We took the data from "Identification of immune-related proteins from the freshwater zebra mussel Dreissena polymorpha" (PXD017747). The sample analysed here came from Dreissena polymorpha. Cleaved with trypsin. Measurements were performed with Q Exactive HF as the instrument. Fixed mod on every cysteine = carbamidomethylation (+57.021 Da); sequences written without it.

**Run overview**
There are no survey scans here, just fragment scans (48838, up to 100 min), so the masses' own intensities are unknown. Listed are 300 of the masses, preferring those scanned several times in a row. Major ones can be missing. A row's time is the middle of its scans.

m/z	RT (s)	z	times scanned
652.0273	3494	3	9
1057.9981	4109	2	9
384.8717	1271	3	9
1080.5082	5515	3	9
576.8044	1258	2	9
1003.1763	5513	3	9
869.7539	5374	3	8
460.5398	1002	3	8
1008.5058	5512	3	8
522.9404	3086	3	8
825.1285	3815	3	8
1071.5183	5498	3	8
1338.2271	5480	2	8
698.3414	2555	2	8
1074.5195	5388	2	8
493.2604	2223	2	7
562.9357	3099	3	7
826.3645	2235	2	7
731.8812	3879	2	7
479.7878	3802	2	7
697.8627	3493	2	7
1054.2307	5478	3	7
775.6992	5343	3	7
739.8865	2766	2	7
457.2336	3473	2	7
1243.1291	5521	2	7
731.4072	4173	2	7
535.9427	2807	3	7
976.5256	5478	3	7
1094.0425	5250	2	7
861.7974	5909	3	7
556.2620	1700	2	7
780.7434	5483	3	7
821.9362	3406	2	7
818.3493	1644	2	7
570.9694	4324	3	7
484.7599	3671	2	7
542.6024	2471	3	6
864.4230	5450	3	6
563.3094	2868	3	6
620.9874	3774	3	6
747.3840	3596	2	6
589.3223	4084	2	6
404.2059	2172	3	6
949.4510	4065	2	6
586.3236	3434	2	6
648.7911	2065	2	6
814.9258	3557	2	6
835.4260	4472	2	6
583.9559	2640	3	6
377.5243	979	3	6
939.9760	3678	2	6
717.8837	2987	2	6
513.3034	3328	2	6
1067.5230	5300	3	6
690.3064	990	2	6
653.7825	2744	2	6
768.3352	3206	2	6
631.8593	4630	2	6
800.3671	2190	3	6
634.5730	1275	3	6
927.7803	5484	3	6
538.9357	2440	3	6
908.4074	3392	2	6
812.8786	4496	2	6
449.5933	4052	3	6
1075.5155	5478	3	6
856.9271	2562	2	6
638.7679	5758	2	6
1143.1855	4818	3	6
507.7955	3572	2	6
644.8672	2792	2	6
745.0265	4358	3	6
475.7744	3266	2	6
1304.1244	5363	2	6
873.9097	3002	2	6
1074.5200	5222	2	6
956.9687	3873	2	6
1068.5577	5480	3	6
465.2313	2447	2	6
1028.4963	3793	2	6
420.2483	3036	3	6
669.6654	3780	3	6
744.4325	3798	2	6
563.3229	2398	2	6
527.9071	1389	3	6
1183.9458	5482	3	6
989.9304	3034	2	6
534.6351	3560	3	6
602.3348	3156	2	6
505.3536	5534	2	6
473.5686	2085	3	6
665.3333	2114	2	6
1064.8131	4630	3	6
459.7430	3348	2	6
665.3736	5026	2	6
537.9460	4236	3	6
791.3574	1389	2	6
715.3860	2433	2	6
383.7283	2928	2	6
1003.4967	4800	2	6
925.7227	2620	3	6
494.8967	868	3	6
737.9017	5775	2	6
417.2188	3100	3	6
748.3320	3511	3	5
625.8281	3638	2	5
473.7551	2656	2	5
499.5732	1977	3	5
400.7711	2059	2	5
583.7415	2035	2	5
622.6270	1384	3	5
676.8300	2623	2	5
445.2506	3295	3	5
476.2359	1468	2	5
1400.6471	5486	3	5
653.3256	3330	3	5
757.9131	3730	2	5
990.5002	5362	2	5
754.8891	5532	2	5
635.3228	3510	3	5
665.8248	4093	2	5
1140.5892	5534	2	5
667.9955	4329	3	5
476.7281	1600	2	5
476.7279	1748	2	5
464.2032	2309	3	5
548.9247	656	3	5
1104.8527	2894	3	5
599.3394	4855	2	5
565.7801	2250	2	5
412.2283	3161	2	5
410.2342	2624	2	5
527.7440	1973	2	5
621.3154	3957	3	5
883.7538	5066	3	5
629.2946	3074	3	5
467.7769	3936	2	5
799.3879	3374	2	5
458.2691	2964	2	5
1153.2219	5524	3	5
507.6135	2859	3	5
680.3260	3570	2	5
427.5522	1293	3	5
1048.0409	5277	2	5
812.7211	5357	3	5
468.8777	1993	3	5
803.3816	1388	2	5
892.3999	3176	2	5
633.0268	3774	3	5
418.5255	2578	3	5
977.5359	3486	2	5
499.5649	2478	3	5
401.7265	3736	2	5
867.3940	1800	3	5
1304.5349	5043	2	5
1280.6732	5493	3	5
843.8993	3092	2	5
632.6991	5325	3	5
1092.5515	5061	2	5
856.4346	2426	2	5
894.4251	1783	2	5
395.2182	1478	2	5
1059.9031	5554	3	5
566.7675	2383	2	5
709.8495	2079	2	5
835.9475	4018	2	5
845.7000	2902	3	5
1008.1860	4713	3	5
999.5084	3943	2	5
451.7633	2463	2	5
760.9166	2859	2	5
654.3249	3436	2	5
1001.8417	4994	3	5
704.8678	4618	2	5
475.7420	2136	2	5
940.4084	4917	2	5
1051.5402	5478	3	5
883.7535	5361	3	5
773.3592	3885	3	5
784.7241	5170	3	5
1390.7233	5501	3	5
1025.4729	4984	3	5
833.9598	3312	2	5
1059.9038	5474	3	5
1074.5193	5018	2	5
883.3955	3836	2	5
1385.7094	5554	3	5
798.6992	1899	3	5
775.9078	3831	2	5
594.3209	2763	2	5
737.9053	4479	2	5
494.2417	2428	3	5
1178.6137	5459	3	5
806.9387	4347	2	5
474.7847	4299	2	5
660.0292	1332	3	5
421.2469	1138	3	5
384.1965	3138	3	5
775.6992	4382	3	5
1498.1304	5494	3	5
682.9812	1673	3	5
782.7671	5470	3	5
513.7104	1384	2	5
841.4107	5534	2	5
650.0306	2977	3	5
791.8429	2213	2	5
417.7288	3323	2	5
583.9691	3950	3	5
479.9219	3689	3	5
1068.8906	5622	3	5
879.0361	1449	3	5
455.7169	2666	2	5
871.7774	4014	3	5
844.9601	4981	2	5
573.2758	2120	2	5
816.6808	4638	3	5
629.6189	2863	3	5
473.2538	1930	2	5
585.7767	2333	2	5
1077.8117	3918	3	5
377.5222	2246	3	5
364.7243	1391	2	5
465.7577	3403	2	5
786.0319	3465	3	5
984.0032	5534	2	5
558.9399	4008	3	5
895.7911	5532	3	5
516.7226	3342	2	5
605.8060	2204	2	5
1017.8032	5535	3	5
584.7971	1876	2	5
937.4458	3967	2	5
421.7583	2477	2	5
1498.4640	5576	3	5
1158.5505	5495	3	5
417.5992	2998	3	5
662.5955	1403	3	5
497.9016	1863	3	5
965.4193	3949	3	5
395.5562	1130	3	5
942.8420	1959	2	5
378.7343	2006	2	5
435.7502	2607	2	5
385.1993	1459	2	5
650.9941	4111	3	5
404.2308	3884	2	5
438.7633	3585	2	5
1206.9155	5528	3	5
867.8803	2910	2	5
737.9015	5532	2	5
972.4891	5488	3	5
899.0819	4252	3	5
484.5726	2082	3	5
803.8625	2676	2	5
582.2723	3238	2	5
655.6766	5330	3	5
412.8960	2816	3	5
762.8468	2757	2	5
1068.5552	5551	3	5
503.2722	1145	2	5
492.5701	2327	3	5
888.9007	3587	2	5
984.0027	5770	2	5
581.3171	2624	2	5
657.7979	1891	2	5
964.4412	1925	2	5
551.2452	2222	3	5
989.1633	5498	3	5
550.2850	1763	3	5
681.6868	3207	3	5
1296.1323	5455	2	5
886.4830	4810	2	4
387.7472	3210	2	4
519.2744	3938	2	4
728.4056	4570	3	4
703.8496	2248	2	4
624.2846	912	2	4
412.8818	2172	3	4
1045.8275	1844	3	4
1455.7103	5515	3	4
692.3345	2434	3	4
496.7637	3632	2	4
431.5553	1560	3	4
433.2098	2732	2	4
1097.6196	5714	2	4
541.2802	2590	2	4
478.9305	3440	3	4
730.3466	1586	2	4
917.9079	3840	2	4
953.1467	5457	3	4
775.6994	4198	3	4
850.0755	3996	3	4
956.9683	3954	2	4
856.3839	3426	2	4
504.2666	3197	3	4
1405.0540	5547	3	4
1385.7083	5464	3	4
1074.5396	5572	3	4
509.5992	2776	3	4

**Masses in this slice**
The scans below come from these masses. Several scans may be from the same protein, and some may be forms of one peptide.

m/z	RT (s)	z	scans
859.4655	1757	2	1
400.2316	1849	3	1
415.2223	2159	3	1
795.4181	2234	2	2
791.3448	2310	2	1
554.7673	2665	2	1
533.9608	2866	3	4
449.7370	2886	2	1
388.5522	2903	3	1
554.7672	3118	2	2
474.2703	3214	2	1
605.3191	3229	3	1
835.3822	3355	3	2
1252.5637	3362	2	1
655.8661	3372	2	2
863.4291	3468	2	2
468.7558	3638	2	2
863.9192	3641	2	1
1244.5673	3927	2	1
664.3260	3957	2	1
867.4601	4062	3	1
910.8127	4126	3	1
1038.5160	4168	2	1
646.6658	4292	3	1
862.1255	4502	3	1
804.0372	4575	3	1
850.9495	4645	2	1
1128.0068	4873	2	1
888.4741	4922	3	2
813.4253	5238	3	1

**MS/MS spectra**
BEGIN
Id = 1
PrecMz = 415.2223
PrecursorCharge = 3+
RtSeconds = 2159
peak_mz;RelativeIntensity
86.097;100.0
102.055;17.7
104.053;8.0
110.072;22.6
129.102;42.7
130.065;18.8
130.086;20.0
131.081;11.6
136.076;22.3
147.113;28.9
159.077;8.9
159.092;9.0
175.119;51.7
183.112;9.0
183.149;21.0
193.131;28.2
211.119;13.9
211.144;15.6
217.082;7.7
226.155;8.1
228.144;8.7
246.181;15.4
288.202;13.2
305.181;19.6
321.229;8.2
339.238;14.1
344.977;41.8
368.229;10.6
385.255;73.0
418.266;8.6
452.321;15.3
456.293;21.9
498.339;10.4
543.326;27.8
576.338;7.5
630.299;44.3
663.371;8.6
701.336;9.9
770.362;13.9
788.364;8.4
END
Peak labels:
y1	175.119
y2	288.202
y3	385.255
y3++	193.131
y4	456.293
y5	543.326
b2	228.144
b5	630.299
b6	701.336
b7	788.364
y3-NH3	368.229
b2-NH3	211.119
b7-H2O	770.362
int AS-CO	131.081
int AS	159.077
int PI-CO	183.149
int PI	211.144
int TD	217.082
Imm-L/I	86.097
Imm-W	159.092
Candidate: ARWTDASAPIR
How sure: very high
Protein: Uncharacterized protein (DPMN_036568, A0A9D4M9N4)

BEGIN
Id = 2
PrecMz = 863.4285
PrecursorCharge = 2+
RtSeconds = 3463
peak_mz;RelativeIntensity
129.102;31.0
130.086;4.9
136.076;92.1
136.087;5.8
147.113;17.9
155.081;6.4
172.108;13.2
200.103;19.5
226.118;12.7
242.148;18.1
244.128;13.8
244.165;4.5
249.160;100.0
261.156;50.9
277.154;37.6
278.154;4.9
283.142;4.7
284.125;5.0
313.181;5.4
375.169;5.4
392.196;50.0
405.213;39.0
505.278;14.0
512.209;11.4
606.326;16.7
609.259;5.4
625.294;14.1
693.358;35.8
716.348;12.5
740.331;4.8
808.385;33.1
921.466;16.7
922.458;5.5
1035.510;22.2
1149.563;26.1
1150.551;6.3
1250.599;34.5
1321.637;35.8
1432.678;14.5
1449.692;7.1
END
Peak labels:
y1	147.113
y2	261.156
y3	392.196
y4	505.278
y5	606.326
y6	693.358
y7	808.385
y8	921.466
y9	1035.510
y10	1149.563
y11	1250.599
y12	1321.637
y13	1449.692
b2	277.154
b3	405.213
y1-H2O	129.102
y1-NH3	130.086
y2-NH3	244.128
y3-NH3	375.169
y13-NH3	1432.678
y13-H2O++	716.348
a2	249.160
int QA-CO	172.108
int QA	200.103
int LQ	242.148
Imm-Y	136.076
Candidate: YLQATNNLDSTIMNK
How sure: very high
Protein: Uncharacterized protein (DPMN_036568, A0A9D4M9N4)

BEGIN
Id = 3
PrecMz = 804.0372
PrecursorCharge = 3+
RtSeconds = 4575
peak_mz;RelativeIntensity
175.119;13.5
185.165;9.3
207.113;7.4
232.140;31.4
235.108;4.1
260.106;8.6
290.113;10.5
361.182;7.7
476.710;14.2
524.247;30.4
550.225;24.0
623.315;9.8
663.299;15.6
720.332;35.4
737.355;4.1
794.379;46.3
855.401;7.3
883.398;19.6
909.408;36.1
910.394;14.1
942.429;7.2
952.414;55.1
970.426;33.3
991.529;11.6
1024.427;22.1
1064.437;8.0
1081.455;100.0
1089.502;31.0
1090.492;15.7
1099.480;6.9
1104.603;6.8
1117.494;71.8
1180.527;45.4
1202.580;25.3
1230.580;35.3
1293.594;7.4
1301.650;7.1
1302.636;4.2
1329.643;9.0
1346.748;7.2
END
Peak labels:
y1	175.119
y2	232.140
y3	361.182
y4	524.247
y5	623.315
y6	737.355
y7	794.379
y8	909.408
y9	1024.427
y10	1081.455
y11	1180.527
b4	550.225
b6	720.332
b7	883.398
b8	970.426
b9	1117.494
b10	1230.580
b11	1329.643
y10-NH3	1064.437
b8-H2O	952.414
b8-H2O++	476.710
b9-H2O	1099.480
a7	855.401
a8	942.429
a9	1089.502
a10	1202.580
a11	1301.650
int SF-CO	207.113
int SF	235.108
Candidate: RYDDIGYSFLVGDDGNVYEGR
How sure: very high
Protein: Peptidoglycan-recognition protein (DPMN_065851, A0A9D3YWQ1)

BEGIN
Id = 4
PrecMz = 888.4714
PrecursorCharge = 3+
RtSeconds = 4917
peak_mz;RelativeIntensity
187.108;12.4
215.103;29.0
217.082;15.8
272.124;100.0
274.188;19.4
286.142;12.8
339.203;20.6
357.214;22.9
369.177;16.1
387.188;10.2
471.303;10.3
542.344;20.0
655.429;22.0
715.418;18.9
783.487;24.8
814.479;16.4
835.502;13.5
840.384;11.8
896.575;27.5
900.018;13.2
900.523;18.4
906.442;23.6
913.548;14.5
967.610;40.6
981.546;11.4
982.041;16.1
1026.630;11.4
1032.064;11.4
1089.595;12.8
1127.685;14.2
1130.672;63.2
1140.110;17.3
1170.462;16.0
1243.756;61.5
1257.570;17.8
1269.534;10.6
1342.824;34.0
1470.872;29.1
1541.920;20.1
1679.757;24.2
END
Peak labels:
y4	471.303
y5	542.344
y6	655.429
y7	783.487
y8	896.575
y9	967.610
y10	1130.672
y11	1243.756
y12	1342.824
y13	1470.872
y14	1541.920
y15++	835.502
y16++	900.018
y17++	981.546
y18++	1032.064
y19++	1089.595
y20++	1140.110
b2	215.103
b3	272.124
a2	187.108
int TD	217.082
int DGL	286.142
int DGLT	387.188
y16++ 13C	900.523
y17++ 13C	982.041
Candidate: VDGLTDTYEQAQVLYALQLAARPK
How sure: very high
Protein: Uncharacterized protein (DPMN_036568, A0A9D4M9N4)

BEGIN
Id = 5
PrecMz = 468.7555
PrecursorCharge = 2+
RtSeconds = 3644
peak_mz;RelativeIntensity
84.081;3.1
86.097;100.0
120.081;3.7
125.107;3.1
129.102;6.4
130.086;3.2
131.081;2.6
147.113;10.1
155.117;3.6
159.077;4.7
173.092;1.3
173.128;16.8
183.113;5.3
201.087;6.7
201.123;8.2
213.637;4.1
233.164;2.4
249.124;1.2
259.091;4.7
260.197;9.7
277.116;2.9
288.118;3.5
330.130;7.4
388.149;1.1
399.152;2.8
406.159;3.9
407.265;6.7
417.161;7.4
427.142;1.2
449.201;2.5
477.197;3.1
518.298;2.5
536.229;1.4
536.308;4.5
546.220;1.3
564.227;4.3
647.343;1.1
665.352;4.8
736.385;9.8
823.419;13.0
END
Peak labels:
y1	147.113
y2	260.197
y3	407.265
y4	536.308
y5	665.352
y6	736.385
y7	823.419
b2	201.123
y1-H2O	129.102
y1-NH3	130.086
y4-H2O	518.298
y5-H2O	647.343
b2-H2O	183.113
a2	173.128
int SA-CO	131.081
int SA	159.077
int AE-CO	173.092
int AE	201.087
int EF-CO	249.124
int EE	259.091
int EF	277.116
int SAE	288.118
int AEE	330.130
int EEF-H2O	388.149
int EEF	406.159
int SAEE	417.161
int AEEF	477.197
Imm-K-NH3	84.081
Imm-L/I	86.097
Imm-F	120.081
Candidate: LSAEEFLK
How sure: very high
Protein: Actin-related protein 2/3 complex subunit 4 (DPMN_120424, A0A9D4GJS2)

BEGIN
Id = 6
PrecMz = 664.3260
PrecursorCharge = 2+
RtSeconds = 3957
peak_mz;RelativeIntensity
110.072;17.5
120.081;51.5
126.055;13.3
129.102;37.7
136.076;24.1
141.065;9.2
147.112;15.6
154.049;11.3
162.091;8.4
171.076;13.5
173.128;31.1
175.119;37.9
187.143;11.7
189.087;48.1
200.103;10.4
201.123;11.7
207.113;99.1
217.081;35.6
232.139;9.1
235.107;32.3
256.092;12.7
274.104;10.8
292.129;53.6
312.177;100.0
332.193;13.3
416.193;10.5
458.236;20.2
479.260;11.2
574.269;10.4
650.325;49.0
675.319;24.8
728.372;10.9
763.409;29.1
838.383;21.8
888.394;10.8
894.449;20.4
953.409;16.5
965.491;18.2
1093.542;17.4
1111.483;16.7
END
Peak labels:
y1	147.112
y3	332.193
y4	479.260
y6	650.325
y7	763.409
y8	894.449
y9	965.491
y11	1093.542
b2	235.107
b3	292.129
y1-H2O	129.102
y2-NH3	201.123
b5-H2O	416.193
a2	207.113
int GAA	200.103
Imm-F	120.081
Candidate: SFGAAMIGNFNAK
How sure: very high
Protein: Peptidoglycan-recognition protein (DPMN_065851, A0A9D3YWQ1)

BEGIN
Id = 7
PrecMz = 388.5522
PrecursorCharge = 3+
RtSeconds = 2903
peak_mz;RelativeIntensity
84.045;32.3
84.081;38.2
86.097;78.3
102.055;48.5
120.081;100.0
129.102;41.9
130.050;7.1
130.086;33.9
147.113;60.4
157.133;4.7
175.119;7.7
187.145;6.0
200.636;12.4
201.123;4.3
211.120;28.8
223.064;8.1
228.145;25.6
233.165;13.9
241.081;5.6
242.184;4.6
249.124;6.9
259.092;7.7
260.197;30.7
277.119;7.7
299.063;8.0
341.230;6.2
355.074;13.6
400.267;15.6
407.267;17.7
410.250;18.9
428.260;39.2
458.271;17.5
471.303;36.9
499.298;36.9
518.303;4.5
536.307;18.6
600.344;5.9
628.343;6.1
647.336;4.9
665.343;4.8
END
Against scan 5, the neutral mass is about 227.14 Da heavier. Shared peaks include scan 5's y1, y2, y3, y4 and y5. Moved by the same mass: scan 5's b2 to 428.260 (b4 here).
Peak labels:
y1	147.113
y2	260.197
y3	407.267
y4	536.307
y5	665.343
b2	228.145
b3	341.230
b4	428.260
b5	499.298
b6	628.343
y1-H2O	129.102
y1-NH3	130.086
y2-H2O	242.184
y5-H2O	647.336
b2-NH3	211.120
b4-H2O	410.250
a4	400.267
a5	471.303
a6	600.344
int LS	201.123
int EE-H2O	241.081
int EF-CO	249.124
int EE	259.092
int EF	277.119
Imm-E-H2O	84.045
Imm-K-NH3	84.081
Imm-L/I	86.097
Imm-E	102.055
Imm-F	120.081
Candidate: ARLSAEEFLK
How sure: very high
Protein: Actin-related protein 2/3 complex subunit 4 (DPMN_120424, A0A9D4GJS2)

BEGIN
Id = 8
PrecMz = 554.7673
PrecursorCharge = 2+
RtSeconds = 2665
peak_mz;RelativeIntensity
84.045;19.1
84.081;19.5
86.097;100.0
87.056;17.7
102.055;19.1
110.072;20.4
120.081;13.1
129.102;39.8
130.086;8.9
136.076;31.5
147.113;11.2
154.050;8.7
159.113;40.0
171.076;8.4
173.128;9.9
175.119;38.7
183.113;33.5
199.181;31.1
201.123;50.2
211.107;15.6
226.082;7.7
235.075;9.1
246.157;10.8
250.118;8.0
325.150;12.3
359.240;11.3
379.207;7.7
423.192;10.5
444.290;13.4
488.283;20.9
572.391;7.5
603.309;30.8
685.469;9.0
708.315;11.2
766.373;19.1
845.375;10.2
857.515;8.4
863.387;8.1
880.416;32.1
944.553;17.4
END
Peak labels:
y1	175.119
y2	246.157
y3	359.240
y4	488.283
y5	603.309
y6	766.373
y7	880.416
b2-H2O	211.107
b3-H2O	325.150
b7-H2O	845.375
a1	102.055
a2	201.123
Imm-E-H2O	84.045
Imm-L/I	86.097
Imm-N	87.056
Imm-Y	136.076
Candidate: EVNYDELAR
How sure: very high
Protein: AAA+ ATPase domain-containing protein (DPMN_110236, A0A9D4KC81)

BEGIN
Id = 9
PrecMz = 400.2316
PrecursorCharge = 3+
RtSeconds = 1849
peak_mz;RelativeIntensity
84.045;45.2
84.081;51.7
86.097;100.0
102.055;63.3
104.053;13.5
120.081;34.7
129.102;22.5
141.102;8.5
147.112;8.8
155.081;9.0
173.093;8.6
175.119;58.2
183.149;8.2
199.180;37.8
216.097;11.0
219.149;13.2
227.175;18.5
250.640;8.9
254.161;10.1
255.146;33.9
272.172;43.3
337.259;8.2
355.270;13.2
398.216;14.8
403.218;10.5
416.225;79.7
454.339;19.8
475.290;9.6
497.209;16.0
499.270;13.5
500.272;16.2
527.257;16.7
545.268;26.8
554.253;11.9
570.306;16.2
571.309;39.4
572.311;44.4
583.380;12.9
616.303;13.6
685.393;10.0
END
Peak labels:
y1	175.119
y2	272.172
y4	416.225
y5	545.268
y6	616.303
b3	355.270
b4	454.339
b5	583.380
y2-H2O	254.161
y2-NH3	255.146
y4-H2O	398.216
y5-H2O	527.257
b3-H2O	337.259
int LL-CO	199.180
int LL	227.175
Imm-E-H2O	84.045
Imm-K-NH3	84.081
Imm-L/I	86.097
Imm-E	102.055
Candidate: KLLVEAEGSPR
How sure: very high
Protein: Uncharacterized protein (DPMN_036568, A0A9D4M9N4)

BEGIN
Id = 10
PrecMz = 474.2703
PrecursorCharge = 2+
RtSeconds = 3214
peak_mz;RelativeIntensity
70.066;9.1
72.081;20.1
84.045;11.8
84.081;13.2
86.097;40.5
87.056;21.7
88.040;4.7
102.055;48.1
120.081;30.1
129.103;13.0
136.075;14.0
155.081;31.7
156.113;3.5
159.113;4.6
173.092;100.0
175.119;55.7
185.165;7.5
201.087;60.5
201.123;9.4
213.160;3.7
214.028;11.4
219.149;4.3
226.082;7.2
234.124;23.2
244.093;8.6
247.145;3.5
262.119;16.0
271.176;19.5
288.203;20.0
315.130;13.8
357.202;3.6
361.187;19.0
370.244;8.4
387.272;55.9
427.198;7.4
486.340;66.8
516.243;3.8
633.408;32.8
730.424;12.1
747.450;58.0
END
Peak labels:
y1	175.119
y2	288.203
y3	387.272
y4	486.340
y5	633.408
y6	747.450
b2	201.087
b3	315.130
y2-NH3	271.176
y3-NH3	370.244
y6-NH3	730.424
a2	173.092
int VL-CO	185.165
int VL	213.160
int FV-CO	219.149
int EN-H2O	226.082
int NF-CO	234.124
int EN	244.093
int FV	247.145
int NF	262.119
int NFV	361.187
Imm-V	72.081
Imm-E-H2O	84.045
Imm-L/I	86.097
Imm-N	87.056
Imm-E	102.055
Imm-F	120.081
Candidate: AENFVVLR
How sure: very high
Protein: Actin-related protein 2/3 complex subunit 4 (DPMN_120424, A0A9D4GJS2)

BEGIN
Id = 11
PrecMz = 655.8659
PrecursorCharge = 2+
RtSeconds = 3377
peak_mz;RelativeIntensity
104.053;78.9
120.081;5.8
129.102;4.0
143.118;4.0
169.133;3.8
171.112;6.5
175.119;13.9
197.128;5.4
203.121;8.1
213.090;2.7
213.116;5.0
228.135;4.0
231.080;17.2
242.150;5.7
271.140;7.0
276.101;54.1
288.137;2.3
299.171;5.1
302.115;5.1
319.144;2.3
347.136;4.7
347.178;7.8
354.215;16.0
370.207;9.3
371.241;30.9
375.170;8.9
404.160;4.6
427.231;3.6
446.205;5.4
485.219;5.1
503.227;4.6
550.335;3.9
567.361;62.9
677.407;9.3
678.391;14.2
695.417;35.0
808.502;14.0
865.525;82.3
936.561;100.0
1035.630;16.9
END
Peak labels:
y1	175.119
y3	371.241
y5	567.361
y6	695.417
y7	808.502
y8	865.525
y9	936.561
y10	1035.630
b3	276.101
b4	375.170
b5	446.205
b6	503.227
y3-NH3	354.215
y5-NH3	550.335
y6-NH3	678.391
b6-H2O	485.219
int VA-CO	143.118
int PV-CO	169.133
int VA	171.112
int PV	197.128
int VAG	228.135
int IQ	242.150
int GMV	288.137
int GIQ	299.171
int AGIQ	370.207
Imm-M	104.053
Candidate: SGMVAGIQPVPVR
How sure: very high
Protein: Uncharacterized protein (DPMN_036568, A0A9D4M9N4)

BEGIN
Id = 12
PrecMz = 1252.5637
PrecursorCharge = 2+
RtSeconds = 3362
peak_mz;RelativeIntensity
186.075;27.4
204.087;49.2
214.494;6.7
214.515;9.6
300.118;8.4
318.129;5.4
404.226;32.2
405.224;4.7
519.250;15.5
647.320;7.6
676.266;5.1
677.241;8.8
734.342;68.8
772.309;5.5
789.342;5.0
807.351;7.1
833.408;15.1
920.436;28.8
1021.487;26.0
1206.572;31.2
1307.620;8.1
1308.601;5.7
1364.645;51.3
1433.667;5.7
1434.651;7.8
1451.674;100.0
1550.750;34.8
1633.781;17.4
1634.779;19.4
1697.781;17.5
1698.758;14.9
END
Peak labels:
y3	404.226
y4	519.250
y5	647.320
y6	734.342
y7	833.408
y8	920.436
y9	1021.487
y11	1206.572
y12	1307.620
y13	1364.645
y14	1451.674
y15	1550.750
y16	1697.781
b3	318.129
b7	807.351
y14-H2O	1433.667
y14-NH3	1434.651
y16-CH4SO	1633.781
b3-H2O	300.118
b6-H2O	676.266
b6-NH3	677.241
b7-H2O	789.342
y16-CH4SO 13C	1634.779
Candidate: STEFDNLM(ox)VSGTGQTSVSQDQTR
How sure: very high
Protein: Uncharacterized protein (DPMN_036568, A0A9D4M9N4)

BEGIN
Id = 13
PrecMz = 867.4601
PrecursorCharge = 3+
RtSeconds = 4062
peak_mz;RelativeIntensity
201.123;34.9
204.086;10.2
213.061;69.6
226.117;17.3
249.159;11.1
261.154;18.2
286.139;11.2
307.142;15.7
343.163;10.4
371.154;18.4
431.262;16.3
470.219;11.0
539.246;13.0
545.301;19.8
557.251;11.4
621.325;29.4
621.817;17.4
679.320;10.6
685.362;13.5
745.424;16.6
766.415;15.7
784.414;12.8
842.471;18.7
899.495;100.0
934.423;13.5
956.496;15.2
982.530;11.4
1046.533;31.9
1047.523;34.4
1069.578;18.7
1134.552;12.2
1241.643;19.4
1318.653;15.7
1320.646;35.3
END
Peak labels:
y2	261.154
y4	431.262
y5	545.301
y7	745.424
y8	842.471
y9	899.495
y10	1046.533
b2	201.123
y10-CH4SO	982.530
y25-NH3++	1241.643
int IGD	286.139
int PGSE	371.154
Candidate: TVPGSESVKVTAIGDLM(ox)GPSINGLNK
How sure: high
Protein: Uncharacterized protein (DPMN_036568, A0A9D4M9N4)

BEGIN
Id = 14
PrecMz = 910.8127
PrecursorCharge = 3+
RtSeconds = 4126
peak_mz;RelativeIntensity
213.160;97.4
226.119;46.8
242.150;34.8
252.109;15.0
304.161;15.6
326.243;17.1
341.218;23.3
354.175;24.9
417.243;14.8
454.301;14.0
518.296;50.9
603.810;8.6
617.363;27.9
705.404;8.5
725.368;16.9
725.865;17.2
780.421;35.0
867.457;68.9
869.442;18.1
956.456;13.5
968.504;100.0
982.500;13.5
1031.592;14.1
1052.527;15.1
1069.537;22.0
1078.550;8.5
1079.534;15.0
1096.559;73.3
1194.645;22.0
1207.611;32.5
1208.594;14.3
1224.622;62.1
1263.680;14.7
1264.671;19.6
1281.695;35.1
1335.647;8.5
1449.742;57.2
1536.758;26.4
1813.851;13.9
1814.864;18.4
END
Peak labels:
y2	304.161
y3	417.243
y4	518.296
y5	617.363
y6	780.421
y7	867.457
y8	968.504
y9	1096.559
y10	1224.622
y12	1449.742
y12++	725.368
y13	1536.758
y15	1813.851
b2	213.160
b3	326.243
b4	454.301
b9	1031.592
b10	1194.645
b11	1281.695
y9-H2O	1078.550
y9-NH3	1079.534
y10-H2O++	603.810
y11-NH3	1335.647
b11-H2O	1263.680
b11-NH3	1264.671
int PQ	226.119
int LQ	242.150
int HN	252.109
int VLQ	341.218
int PQQ	354.175
y12++ 13C	725.865
y15 13C	1814.864
Candidate: IVLQVNIHNYSPQQQTSYVTLER
How sure: very high
Protein: Uncharacterized protein (DPMN_036568, A0A9D4M9N4)

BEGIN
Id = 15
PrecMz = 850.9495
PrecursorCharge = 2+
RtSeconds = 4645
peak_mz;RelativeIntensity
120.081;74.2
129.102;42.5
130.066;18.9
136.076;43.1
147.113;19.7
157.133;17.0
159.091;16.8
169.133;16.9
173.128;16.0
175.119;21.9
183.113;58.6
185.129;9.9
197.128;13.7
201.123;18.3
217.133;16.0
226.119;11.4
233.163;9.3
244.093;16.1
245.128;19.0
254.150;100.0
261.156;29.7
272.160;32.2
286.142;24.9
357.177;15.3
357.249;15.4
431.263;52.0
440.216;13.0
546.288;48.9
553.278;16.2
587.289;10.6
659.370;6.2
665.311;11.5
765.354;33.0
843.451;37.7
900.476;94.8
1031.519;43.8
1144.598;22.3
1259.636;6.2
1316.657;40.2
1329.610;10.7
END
Peak labels:
y1	147.113
y2	261.156
y4	431.263
y5	546.288
y6	659.370
y8	843.451
y9	900.476
y10	1031.519
y11	1144.598
y12	1259.636
y13	1316.657
b2	201.123
b3	272.160
y1-H2O	129.102
b2-H2O	183.113
b3-H2O	254.150
a2	173.128
int AI-CO	157.133
int AI	185.129
int IGD	286.142
int AIGD	357.177
Candidate: VTAIGDLMGPSIN(deam)GLNK
How sure: very high
Protein: Uncharacterized protein (DPMN_036568, A0A9D4M9N4)

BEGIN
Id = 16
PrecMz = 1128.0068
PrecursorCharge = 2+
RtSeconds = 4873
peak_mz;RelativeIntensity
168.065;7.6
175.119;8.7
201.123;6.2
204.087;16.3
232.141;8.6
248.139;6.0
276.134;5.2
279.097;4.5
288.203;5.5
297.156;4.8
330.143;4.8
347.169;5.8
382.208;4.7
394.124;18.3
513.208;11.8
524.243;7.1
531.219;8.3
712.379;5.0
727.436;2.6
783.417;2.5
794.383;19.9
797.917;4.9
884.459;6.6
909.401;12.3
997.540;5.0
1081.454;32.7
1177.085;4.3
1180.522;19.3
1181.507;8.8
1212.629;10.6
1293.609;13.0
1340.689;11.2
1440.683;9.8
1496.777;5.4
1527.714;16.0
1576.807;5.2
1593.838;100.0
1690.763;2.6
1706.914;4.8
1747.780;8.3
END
Peak labels:
y1	175.119
y2	232.141
y4	524.243
y7	794.383
y8	909.401
y10	1081.454
y11	1180.522
y12	1293.609
y13	1440.683
y14	1527.714
y15	1690.763
y16	1747.780
b2	279.097
b3	394.124
Candidate: YDDIGYSFLVGDDGNVYEGR as its M+1 isotope
How sure: very high
Protein: Peptidoglycan-recognition protein (DPMN_065851, A0A9D3YWQ1)

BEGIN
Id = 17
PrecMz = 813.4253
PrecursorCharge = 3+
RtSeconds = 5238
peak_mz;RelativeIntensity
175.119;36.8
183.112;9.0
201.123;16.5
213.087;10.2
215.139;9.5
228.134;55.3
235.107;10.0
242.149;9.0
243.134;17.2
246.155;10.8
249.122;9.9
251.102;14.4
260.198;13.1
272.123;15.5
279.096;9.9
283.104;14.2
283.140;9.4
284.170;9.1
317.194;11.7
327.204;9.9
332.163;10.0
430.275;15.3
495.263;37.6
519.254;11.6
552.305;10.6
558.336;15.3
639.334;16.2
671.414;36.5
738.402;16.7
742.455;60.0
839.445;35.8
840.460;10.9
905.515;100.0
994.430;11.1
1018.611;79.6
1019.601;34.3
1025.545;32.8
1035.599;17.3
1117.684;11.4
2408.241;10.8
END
Relative to scan 4, the neutral mass is about 225.14 Da lighter. Recurring here: scan 4's b3. Moved by the same mass: scan 4's y7 to 558.336 (y5 here), y9 to 742.455 (y7 here), y10 to 905.515 (y8 here), y11 to 1018.611 (y9 here), y12 to 1117.684 (y10 here).
Peak labels:
y1	175.119
y2	246.155
y3	317.194
y4	430.275
y5	558.336
y6	671.414
y7	742.455
y8	905.515
y9	1018.611
y10	1117.684
b3	272.123
b9	994.430
int LT	215.139
int QV	228.134
int YA	235.107
int LQ	242.149
Candidate: VDGLTDTYEQAQVLYALQLAAR
How sure: very high
Protein: Uncharacterized protein (DPMN_036568, A0A9D4M9N4)

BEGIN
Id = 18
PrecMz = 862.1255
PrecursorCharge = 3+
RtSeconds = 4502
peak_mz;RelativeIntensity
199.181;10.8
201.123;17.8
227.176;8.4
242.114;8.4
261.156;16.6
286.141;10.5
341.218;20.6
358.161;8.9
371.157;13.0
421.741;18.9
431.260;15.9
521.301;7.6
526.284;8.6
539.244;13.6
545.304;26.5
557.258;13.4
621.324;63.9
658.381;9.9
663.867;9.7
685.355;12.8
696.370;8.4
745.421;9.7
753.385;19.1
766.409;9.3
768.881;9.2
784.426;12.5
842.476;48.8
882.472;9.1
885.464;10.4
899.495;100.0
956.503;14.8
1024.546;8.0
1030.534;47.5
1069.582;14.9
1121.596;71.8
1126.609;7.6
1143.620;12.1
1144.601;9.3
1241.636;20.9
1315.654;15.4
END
Against scan 13, this peptide measures about 16.00 Da lighter. Recurring here: that scan's b2, y2, y4, y5, y7, y8 and y9. Moved by the same mass: that scan's y10 to 1030.534.
Peak labels:
y2	261.156
y4	431.260
y5	545.304
y6	658.381
y7	745.421
y8	842.476
y8++	421.741
y9	899.495
y10	1030.534
y11	1143.620
y13	1315.654
b2	201.123
b9	885.464
b14++	663.867
y9-NH3	882.472
int PGS	242.114
int IGD	286.141
int PGSE	371.157
int PGSESV	557.258
Candidate: TVPGSESVKVTAIGDLMGPSINGLNK
How sure: very high
Protein: Uncharacterized protein (DPMN_036568, A0A9D4M9N4)

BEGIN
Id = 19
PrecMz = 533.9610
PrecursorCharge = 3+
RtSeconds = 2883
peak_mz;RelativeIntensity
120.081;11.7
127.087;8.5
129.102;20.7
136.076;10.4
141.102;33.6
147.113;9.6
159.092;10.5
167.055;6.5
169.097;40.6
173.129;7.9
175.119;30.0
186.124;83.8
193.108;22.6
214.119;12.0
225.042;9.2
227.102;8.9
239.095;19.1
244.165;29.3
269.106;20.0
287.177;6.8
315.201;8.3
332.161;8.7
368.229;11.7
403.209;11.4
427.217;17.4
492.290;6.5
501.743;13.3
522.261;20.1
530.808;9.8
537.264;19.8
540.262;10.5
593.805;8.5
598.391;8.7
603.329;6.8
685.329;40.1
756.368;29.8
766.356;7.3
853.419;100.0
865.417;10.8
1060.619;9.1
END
Peak labels:
y1	147.113
y2	244.165
y3	315.201
y6	598.391
y7++	368.229
y10	1060.619
y10++	530.808
b2	269.106
b5	540.262
b7	766.356
b8	865.417
b9++	501.743
b10++	537.264
b11++	593.805
y1-H2O	129.102
int SLPE	427.217
Candidate: HMASLPEVHAIVAPK
How sure: very high
Protein: Uncharacterized protein (DPMN_036568, A0A9D4M9N4)

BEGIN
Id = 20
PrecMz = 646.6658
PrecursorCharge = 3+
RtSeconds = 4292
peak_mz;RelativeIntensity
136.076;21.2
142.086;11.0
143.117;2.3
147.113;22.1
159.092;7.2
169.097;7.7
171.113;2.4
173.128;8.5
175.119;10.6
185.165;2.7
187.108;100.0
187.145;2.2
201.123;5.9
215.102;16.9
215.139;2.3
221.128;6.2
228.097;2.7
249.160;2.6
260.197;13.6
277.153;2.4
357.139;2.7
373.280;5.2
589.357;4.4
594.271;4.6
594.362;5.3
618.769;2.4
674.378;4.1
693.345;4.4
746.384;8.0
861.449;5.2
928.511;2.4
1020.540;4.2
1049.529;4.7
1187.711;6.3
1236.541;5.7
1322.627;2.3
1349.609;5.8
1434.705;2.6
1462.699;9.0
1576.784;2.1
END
Peak labels:
y1	147.113
y2	260.197
y3	373.280
y3++	187.145
y10	1187.711
y10++	594.362
y11++	674.378
y15++	861.449
b2	215.102
a2	187.108
int LY-CO	249.160
int LY	277.153
Imm-Y	136.076
Candidate: DVSGTECPGDRLYILIK as its M+2 isotope
How sure: high
Protein: Peptidoglycan-recognition protein (DPMN_065851, A0A9D3YWQ1)

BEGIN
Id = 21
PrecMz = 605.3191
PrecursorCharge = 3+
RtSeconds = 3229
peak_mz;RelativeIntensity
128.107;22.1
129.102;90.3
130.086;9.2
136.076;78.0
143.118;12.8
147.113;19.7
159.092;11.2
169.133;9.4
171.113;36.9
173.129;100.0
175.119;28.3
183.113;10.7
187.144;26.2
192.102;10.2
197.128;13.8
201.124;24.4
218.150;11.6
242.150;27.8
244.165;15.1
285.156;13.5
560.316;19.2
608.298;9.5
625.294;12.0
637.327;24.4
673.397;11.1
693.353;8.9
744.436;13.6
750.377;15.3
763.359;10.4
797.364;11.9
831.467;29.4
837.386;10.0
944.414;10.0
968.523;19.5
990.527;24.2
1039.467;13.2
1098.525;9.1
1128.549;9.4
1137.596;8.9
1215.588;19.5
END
Peak labels:
y1	175.119
y5	560.316
y6	673.397
y7	744.436
y8	831.467
y9	968.523
y10	1128.549
y11	1215.588
y11++	608.298
y13++	693.353
y14++	750.377
b2	201.124
b2-H2O	183.113
a2	173.129
int ING	285.156
Candidate: VTINGLSCHSAISQLGR as its M+1 isotope
How sure: very high
Protein: Uncharacterized protein (DPMN_001314, A0A9D4MH27)

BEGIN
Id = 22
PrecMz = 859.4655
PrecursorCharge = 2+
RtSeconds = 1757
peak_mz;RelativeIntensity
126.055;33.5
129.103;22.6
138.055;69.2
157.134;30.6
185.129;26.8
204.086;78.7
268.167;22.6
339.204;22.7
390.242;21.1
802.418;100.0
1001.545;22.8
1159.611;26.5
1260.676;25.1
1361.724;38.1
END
Peak labels:
y3	390.242
y6	802.418
y8	1001.545
y10	1159.611
y11	1260.676
y12	1361.724
b2	185.129
y1-H2O	129.103
b3-H2O	268.167
b4-H2O	339.204
a2	157.134
Candidate: AITATTGTAKPWESRK
How sure: high
Protein: Uncharacterized protein (DPMN_036568, A0A9D4M9N4)

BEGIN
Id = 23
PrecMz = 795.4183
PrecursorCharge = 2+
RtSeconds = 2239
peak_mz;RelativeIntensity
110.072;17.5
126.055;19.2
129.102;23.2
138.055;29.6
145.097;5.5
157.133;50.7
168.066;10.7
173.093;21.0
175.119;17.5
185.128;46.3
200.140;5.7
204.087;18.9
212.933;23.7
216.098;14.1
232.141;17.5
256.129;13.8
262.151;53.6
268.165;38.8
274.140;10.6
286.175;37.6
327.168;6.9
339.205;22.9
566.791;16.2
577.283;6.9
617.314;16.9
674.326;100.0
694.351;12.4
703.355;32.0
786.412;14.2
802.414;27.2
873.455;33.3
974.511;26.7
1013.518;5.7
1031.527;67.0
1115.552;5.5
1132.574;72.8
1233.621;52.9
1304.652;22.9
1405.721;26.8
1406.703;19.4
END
Compared with scan 22, this peptide measures about 128.09 Da lighter. The peaks in common include that scan's b2. Shifted by that mass: that scan's y3 to 262.151 (y2 here), y6 to 674.326 (y5 here), y8 to 873.455 (y7 here), y10 to 1031.527 (y9 here), y11 to 1132.574 (y10 here).
Peak labels:
y1	175.119
y2	262.151
y5	674.326
y6	802.414
y7	873.455
y8	974.511
y9	1031.527
y10	1132.574
y10++	566.791
y11	1233.621
y11++	617.314
y12	1304.652
y13	1405.721
y13++	703.355
b2	185.128
b3	286.175
y9-H2O	1013.518
y10-NH3	1115.552
y13-H2O++	694.351
b3-H2O	268.165
b4-H2O	339.205
a2	157.133
precursor-H2O++	786.412
int TA-CO	145.097
int TA	173.093
int AK	200.140
int TAT-H2O	256.129
int TAT	274.140
Candidate: AITATTGTAKPWESR
How sure: very high
Protein: Uncharacterized protein (DPMN_036568, A0A9D4M9N4)

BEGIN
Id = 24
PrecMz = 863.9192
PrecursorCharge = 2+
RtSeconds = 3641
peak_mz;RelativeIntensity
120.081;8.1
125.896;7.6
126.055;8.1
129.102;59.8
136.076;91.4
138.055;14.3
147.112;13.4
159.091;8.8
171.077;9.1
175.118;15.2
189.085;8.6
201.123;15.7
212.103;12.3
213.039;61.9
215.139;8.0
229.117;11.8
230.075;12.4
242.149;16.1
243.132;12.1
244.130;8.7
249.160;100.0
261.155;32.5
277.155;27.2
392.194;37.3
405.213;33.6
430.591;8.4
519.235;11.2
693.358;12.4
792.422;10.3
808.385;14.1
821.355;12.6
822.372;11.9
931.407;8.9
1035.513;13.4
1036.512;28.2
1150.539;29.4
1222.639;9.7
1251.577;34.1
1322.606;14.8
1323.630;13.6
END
Against scan 2, this peptide measures about 0.98 Da heavier. The peaks in common include scan 2's b2, b3, y1, y2, y3, y6, y7 and y9. Moved by the same mass: scan 2's y10 to 1150.539, y11 to 1251.577.
Peak labels:
y1	147.112
y2	261.155
y3	392.194
y6	693.358
y7	808.385
y9	1035.513
y10	1150.539
y11	1251.577
b2	277.155
b3	405.213
y1-H2O	129.102
y2-NH3	244.130
a2	249.160
int ST-H2O	171.077
int ST	189.085
int LD-CO	201.123
int TI	215.139
int LD	229.117
int N(deam)N	230.075
int LQ	242.149
Imm-Y	136.076
Candidate: YLQATN(deam)NLDSTIMNK
How sure: high
Also possible: YLQATNN(deam)LDSTIMNK - very low
The doubt is over which residue is modified.
Protein: Uncharacterized protein (DPMN_036568, A0A9D4M9N4)

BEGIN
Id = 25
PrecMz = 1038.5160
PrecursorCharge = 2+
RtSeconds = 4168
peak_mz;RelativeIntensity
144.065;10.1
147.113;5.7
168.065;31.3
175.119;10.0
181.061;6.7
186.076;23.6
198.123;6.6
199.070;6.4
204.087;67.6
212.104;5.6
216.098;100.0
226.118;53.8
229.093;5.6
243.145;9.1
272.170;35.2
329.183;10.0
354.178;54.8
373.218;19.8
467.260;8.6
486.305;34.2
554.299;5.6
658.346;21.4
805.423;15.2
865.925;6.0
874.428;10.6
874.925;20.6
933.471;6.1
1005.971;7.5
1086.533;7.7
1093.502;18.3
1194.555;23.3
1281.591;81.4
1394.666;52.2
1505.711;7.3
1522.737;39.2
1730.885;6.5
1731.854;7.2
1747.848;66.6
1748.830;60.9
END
Peak labels:
y1	175.119
y2	272.170
y3	373.218
y4	486.305
y6	658.346
y7	805.423
y8	933.471
y9	1093.502
y10	1194.555
y11	1281.591
y12	1394.666
y13	1522.737
y15	1747.848
y15++	874.428
b2	216.098
b3	329.183
b5	554.299
y13-NH3	1505.711
y15-NH3++	865.925
b2-NH3	199.070
int PQ-CO	198.123
int PQ	226.118
int PQQ	354.178
int QIPQ	467.260
y15++ 13C	874.925
Candidate: SQIPQQLSTCQFGDLTPR
How sure: very high
Protein: Uncharacterized protein (DPMN_001314, A0A9D4MH27)

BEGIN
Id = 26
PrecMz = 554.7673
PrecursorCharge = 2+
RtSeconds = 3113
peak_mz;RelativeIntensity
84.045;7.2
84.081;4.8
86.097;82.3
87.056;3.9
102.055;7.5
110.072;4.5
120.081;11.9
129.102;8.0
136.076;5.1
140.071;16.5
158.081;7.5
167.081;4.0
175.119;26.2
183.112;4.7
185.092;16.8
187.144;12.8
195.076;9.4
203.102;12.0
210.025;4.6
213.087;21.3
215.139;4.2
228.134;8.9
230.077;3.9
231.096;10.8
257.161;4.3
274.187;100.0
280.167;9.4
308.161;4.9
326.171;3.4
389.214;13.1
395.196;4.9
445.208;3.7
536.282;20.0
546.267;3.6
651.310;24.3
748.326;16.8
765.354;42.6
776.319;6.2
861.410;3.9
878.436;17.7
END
Peak labels:
y1	175.119
y2	274.187
y3	389.214
y4	536.282
y5	651.310
y6	765.354
y7	878.436
b2	231.096
y2-NH3	257.161
y6-NH3	748.326
y7-NH3	861.410
b2-H2O	213.087
b3-H2O	326.171
a1	102.055
a2	203.102
int TL-CO	187.144
int TL	215.139
int LN	228.134
int ND	230.077
Imm-E-H2O	84.045
Imm-L/I	86.097
Imm-N	87.056
Imm-F	120.081
Candidate: ETLNDFDVR
How sure: very high
Protein: Uncharacterized protein (DPMN_036568, A0A9D4M9N4)

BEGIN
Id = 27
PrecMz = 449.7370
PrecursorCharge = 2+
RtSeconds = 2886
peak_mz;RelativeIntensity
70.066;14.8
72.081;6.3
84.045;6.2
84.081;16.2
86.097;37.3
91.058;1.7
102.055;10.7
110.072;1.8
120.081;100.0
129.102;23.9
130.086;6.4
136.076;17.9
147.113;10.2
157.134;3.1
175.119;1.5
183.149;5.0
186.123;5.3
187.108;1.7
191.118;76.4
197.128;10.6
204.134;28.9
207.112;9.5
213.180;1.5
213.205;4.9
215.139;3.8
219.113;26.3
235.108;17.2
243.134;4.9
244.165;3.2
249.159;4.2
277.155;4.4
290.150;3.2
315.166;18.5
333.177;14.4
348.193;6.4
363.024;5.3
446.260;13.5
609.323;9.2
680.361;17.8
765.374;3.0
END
Peak labels:
y1	147.113
y2	204.134
y3	333.177
y4	446.260
y5	609.323
y6	680.361
b2	219.113
b3	290.150
y1-H2O	129.102
y1-NH3	130.086
y2-H2O	186.123
y2-NH3	187.108
y3-H2O	315.166
a2	191.118
int AY-CO	207.112
int LE-CO	215.139
int AY	235.108
int LE	243.134
int YL-CO	249.159
int YL	277.155
int AYL	348.193
Imm-E-H2O	84.045
Imm-K-NH3	84.081
Imm-L/I	86.097
Imm-E	102.055
Imm-F	120.081
Imm-Y	136.076
Candidate: AFAYLEGK
How sure: very high
Protein: Uncharacterized protein (DPMN_036568, A0A9D4M9N4)

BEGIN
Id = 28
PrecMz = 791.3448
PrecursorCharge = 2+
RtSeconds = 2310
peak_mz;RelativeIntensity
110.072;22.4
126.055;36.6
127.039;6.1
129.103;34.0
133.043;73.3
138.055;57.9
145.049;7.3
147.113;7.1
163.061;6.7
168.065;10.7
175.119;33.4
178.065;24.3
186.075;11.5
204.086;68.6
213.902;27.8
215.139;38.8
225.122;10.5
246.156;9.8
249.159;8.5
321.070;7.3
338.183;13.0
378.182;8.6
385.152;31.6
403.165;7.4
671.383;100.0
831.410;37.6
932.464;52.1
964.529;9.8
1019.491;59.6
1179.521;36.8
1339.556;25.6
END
Peak labels:
y1	175.119
y2	246.156
y6	671.383
y7	831.410
y8	932.464
y9	1019.491
y10	1179.521
y11	1339.556
b3	403.165
b2-H2O	225.122
b3-H2O	385.152
a2	215.139
int CC	321.070
Imm-C(cam)	133.043
Candidate: EICCSTCPSLQAR
How sure: very high
Protein: Uncharacterized protein (DPMN_001314, A0A9D4MH27)

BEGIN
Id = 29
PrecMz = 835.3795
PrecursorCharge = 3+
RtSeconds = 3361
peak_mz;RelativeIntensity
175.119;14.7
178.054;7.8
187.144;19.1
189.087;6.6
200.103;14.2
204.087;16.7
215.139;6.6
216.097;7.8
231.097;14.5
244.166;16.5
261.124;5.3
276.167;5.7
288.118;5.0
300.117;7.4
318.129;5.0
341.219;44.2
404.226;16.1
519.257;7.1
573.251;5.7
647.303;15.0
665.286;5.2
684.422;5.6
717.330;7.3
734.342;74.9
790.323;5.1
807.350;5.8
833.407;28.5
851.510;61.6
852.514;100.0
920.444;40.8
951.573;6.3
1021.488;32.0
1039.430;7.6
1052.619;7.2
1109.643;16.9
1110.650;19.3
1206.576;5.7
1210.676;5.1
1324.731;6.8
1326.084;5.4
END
The same neutral mass as scan 12, in a different charge state and at about the same time. Recurring here: scan 12's b7, y3, y4, y6, y7, y8, y9 and y11.
Peak labels:
y1	175.119
y2	276.167
y3	404.226
y4	519.257
y5	647.303
y6	734.342
y7	833.407
y8	920.444
y9	1021.488
y11	1206.576
b2	189.087
b3	318.129
b7	807.350
b3-H2O	300.117
b7-NH3	790.323
int SQ	216.097
int TE	231.097
Candidate: STEFDNLM(ox)VSGTGQTSVSQDQTR
How sure: very high
Protein: Uncharacterized protein (DPMN_036568, A0A9D4M9N4)

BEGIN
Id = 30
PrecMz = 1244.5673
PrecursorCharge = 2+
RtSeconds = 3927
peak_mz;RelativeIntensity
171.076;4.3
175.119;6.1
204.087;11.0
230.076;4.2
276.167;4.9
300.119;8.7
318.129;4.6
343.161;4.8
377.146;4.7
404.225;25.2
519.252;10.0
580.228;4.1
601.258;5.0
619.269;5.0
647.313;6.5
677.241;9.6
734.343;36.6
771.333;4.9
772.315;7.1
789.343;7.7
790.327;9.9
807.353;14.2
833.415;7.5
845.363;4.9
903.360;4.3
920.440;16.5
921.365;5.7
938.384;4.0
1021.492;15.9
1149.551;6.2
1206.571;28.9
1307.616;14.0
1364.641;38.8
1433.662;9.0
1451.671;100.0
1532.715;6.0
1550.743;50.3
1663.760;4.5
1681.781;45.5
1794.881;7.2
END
Against scan 12, this peptide measures about 15.99 Da lighter. Shared peaks include that scan's y7, y8, y9, y11, y12, y13, y14 and y15. Shifted by that mass: that scan's y16 to 1681.781.
Peak labels:
y1	175.119
y2	276.167
y3	404.225
y4	519.252
y5	647.313
y6	734.343
y7	833.415
y8	920.440
y9	1021.492
y10	1149.551
y11	1206.571
y12	1307.616
y13	1364.641
y14	1451.671
y15	1550.743
y16	1681.781
y17	1794.881
b3	318.129
b5	580.228
b7	807.353
y14-H2O	1433.662
y16-H2O	1663.760
b2-H2O	171.076
b3-H2O	300.119
b6-NH3	677.241
b7-H2O	789.343
b7-NH3	790.327
b8-NH3	921.365
int DN	230.076
int DNL	343.161
int FDN	377.146
Candidate: STEFDNLMVSGTGQTSVSQDQTR
How sure: very high
Protein: Uncharacterized protein (DPMN_036568, A0A9D4M9N4)

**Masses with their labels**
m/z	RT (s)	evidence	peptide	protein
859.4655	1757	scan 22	AITATTGTAKPWESRK	Uncharacterized protein (A0A9D4M9N4)
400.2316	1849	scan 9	KLLVEAEGSPR	Uncharacterized protein (A0A9D4M9N4)
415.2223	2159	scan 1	ARWTDASAPIR	Uncharacterized protein (A0A9D4M9N4)
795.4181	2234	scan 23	AITATTGTAKPWESR	Uncharacterized protein (A0A9D4M9N4)
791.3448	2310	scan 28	EICCSTCPSLQAR	Uncharacterized protein (A0A9D4MH27)
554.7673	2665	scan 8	EVNYDELAR	AAA+ ATPase domain-containing protein (A0A9D4KC81)
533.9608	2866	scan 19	HMASLPEVHAIVAPK	Uncharacterized protein (A0A9D4M9N4)
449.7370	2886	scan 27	AFAYLEGK	Uncharacterized protein (A0A9D4M9N4)
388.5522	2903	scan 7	ARLSAEEFLK	Actin-related protein 2/3 complex subunit 4 (A0A9D4GJS2)
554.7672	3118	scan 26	ETLNDFDVR	Uncharacterized protein (A0A9D4M9N4)
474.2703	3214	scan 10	AENFVVLR	Actin-related protein 2/3 complex subunit 4 (A0A9D4GJS2)
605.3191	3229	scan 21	VTINGLSCHSAISQLGR as its M+1 isotope	Uncharacterized protein (A0A9D4MH27)
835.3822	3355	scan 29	STEFDNLM(ox)VSGTGQTSVSQDQTR	Uncharacterized protein (A0A9D4M9N4)
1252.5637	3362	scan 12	STEFDNLM(ox)VSGTGQTSVSQDQTR	Uncharacterized protein (A0A9D4M9N4)
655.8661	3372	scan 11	SGMVAGIQPVPVR	Uncharacterized protein (A0A9D4M9N4)
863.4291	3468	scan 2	YLQATNNLDSTIMNK	Uncharacterized protein (A0A9D4M9N4)
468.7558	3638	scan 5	LSAEEFLK	Actin-related protein 2/3 complex subunit 4 (A0A9D4GJS2)
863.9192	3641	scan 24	YLQATN(deam)NLDSTIMNK (site uncertain)	Uncharacterized protein (A0A9D4M9N4)
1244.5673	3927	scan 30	STEFDNLMVSGTGQTSVSQDQTR	Uncharacterized protein (A0A9D4M9N4)
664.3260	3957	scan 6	SFGAAMIGNFNAK	Peptidoglycan-recognition protein (A0A9D3YWQ1)
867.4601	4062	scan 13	TVPGSESVKVTAIGDLM(ox)GPSINGLNK	Uncharacterized protein (A0A9D4M9N4)
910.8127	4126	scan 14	IVLQVNIHNYSPQQQTSYVTLER	Uncharacterized protein (A0A9D4M9N4)
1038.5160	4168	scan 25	SQIPQQLSTCQFGDLTPR	Uncharacterized protein (A0A9D4MH27)
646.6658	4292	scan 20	DVSGTECPGDRLYILIK as its M+2 isotope	Peptidoglycan-recognition protein (A0A9D3YWQ1)
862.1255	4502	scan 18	TVPGSESVKVTAIGDLMGPSINGLNK	Uncharacterized protein (A0A9D4M9N4)
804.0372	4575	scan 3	RYDDIGYSFLVGDDGNVYEGR	Peptidoglycan-recognition protein (A0A9D3YWQ1)
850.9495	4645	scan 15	VTAIGDLMGPSIN(deam)GLNK	Uncharacterized protein (A0A9D4M9N4)
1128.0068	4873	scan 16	YDDIGYSFLVGDDGNVYEGR as its M+1 isotope	Peptidoglycan-recognition protein (A0A9D3YWQ1)
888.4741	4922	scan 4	VDGLTDTYEQAQVLYALQLAARPK	Uncharacterized protein (A0A9D4M9N4)
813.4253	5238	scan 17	VDGLTDTYEQAQVLYALQLAAR	Uncharacterized protein (A0A9D4M9N4)

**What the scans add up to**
- Scans 1, 2, 4, 9, 11, 12, 13, 14, 15, 17, 18, 19, 22, 23, 24, 26, 27, 29 and 30: 15 peptides of Uncharacterized protein (DPMN_036568, A0A9D4M9N4). These scans cover residues 26-51, 137-182, 224-234, 262-287, 312-326, 451-482, 506-521, 663-671 and 739-751 of its 789 residues.
- Scans 3, 6, 16 and 20: 4 peptides of Peptidoglycan-recognition protein (DPMN_065851, A0A9D3YWQ1). These scans cover residues 122-142, 160-172 and 206-222 of its 233 residues.
- Scans 5, 7 and 10: 3 peptides of Actin-related protein 2/3 complex subunit 4 (DPMN_120424, A0A9D4GJS2). These scans cover residues 98-105 and 157-166 of its 168 residues.
- Scans 21, 25 and 28: 3 peptides of Uncharacterized protein (DPMN_001314, A0A9D4MH27). These scans cover residues 423-439, 502-519 and 584-596 of its 657 residues.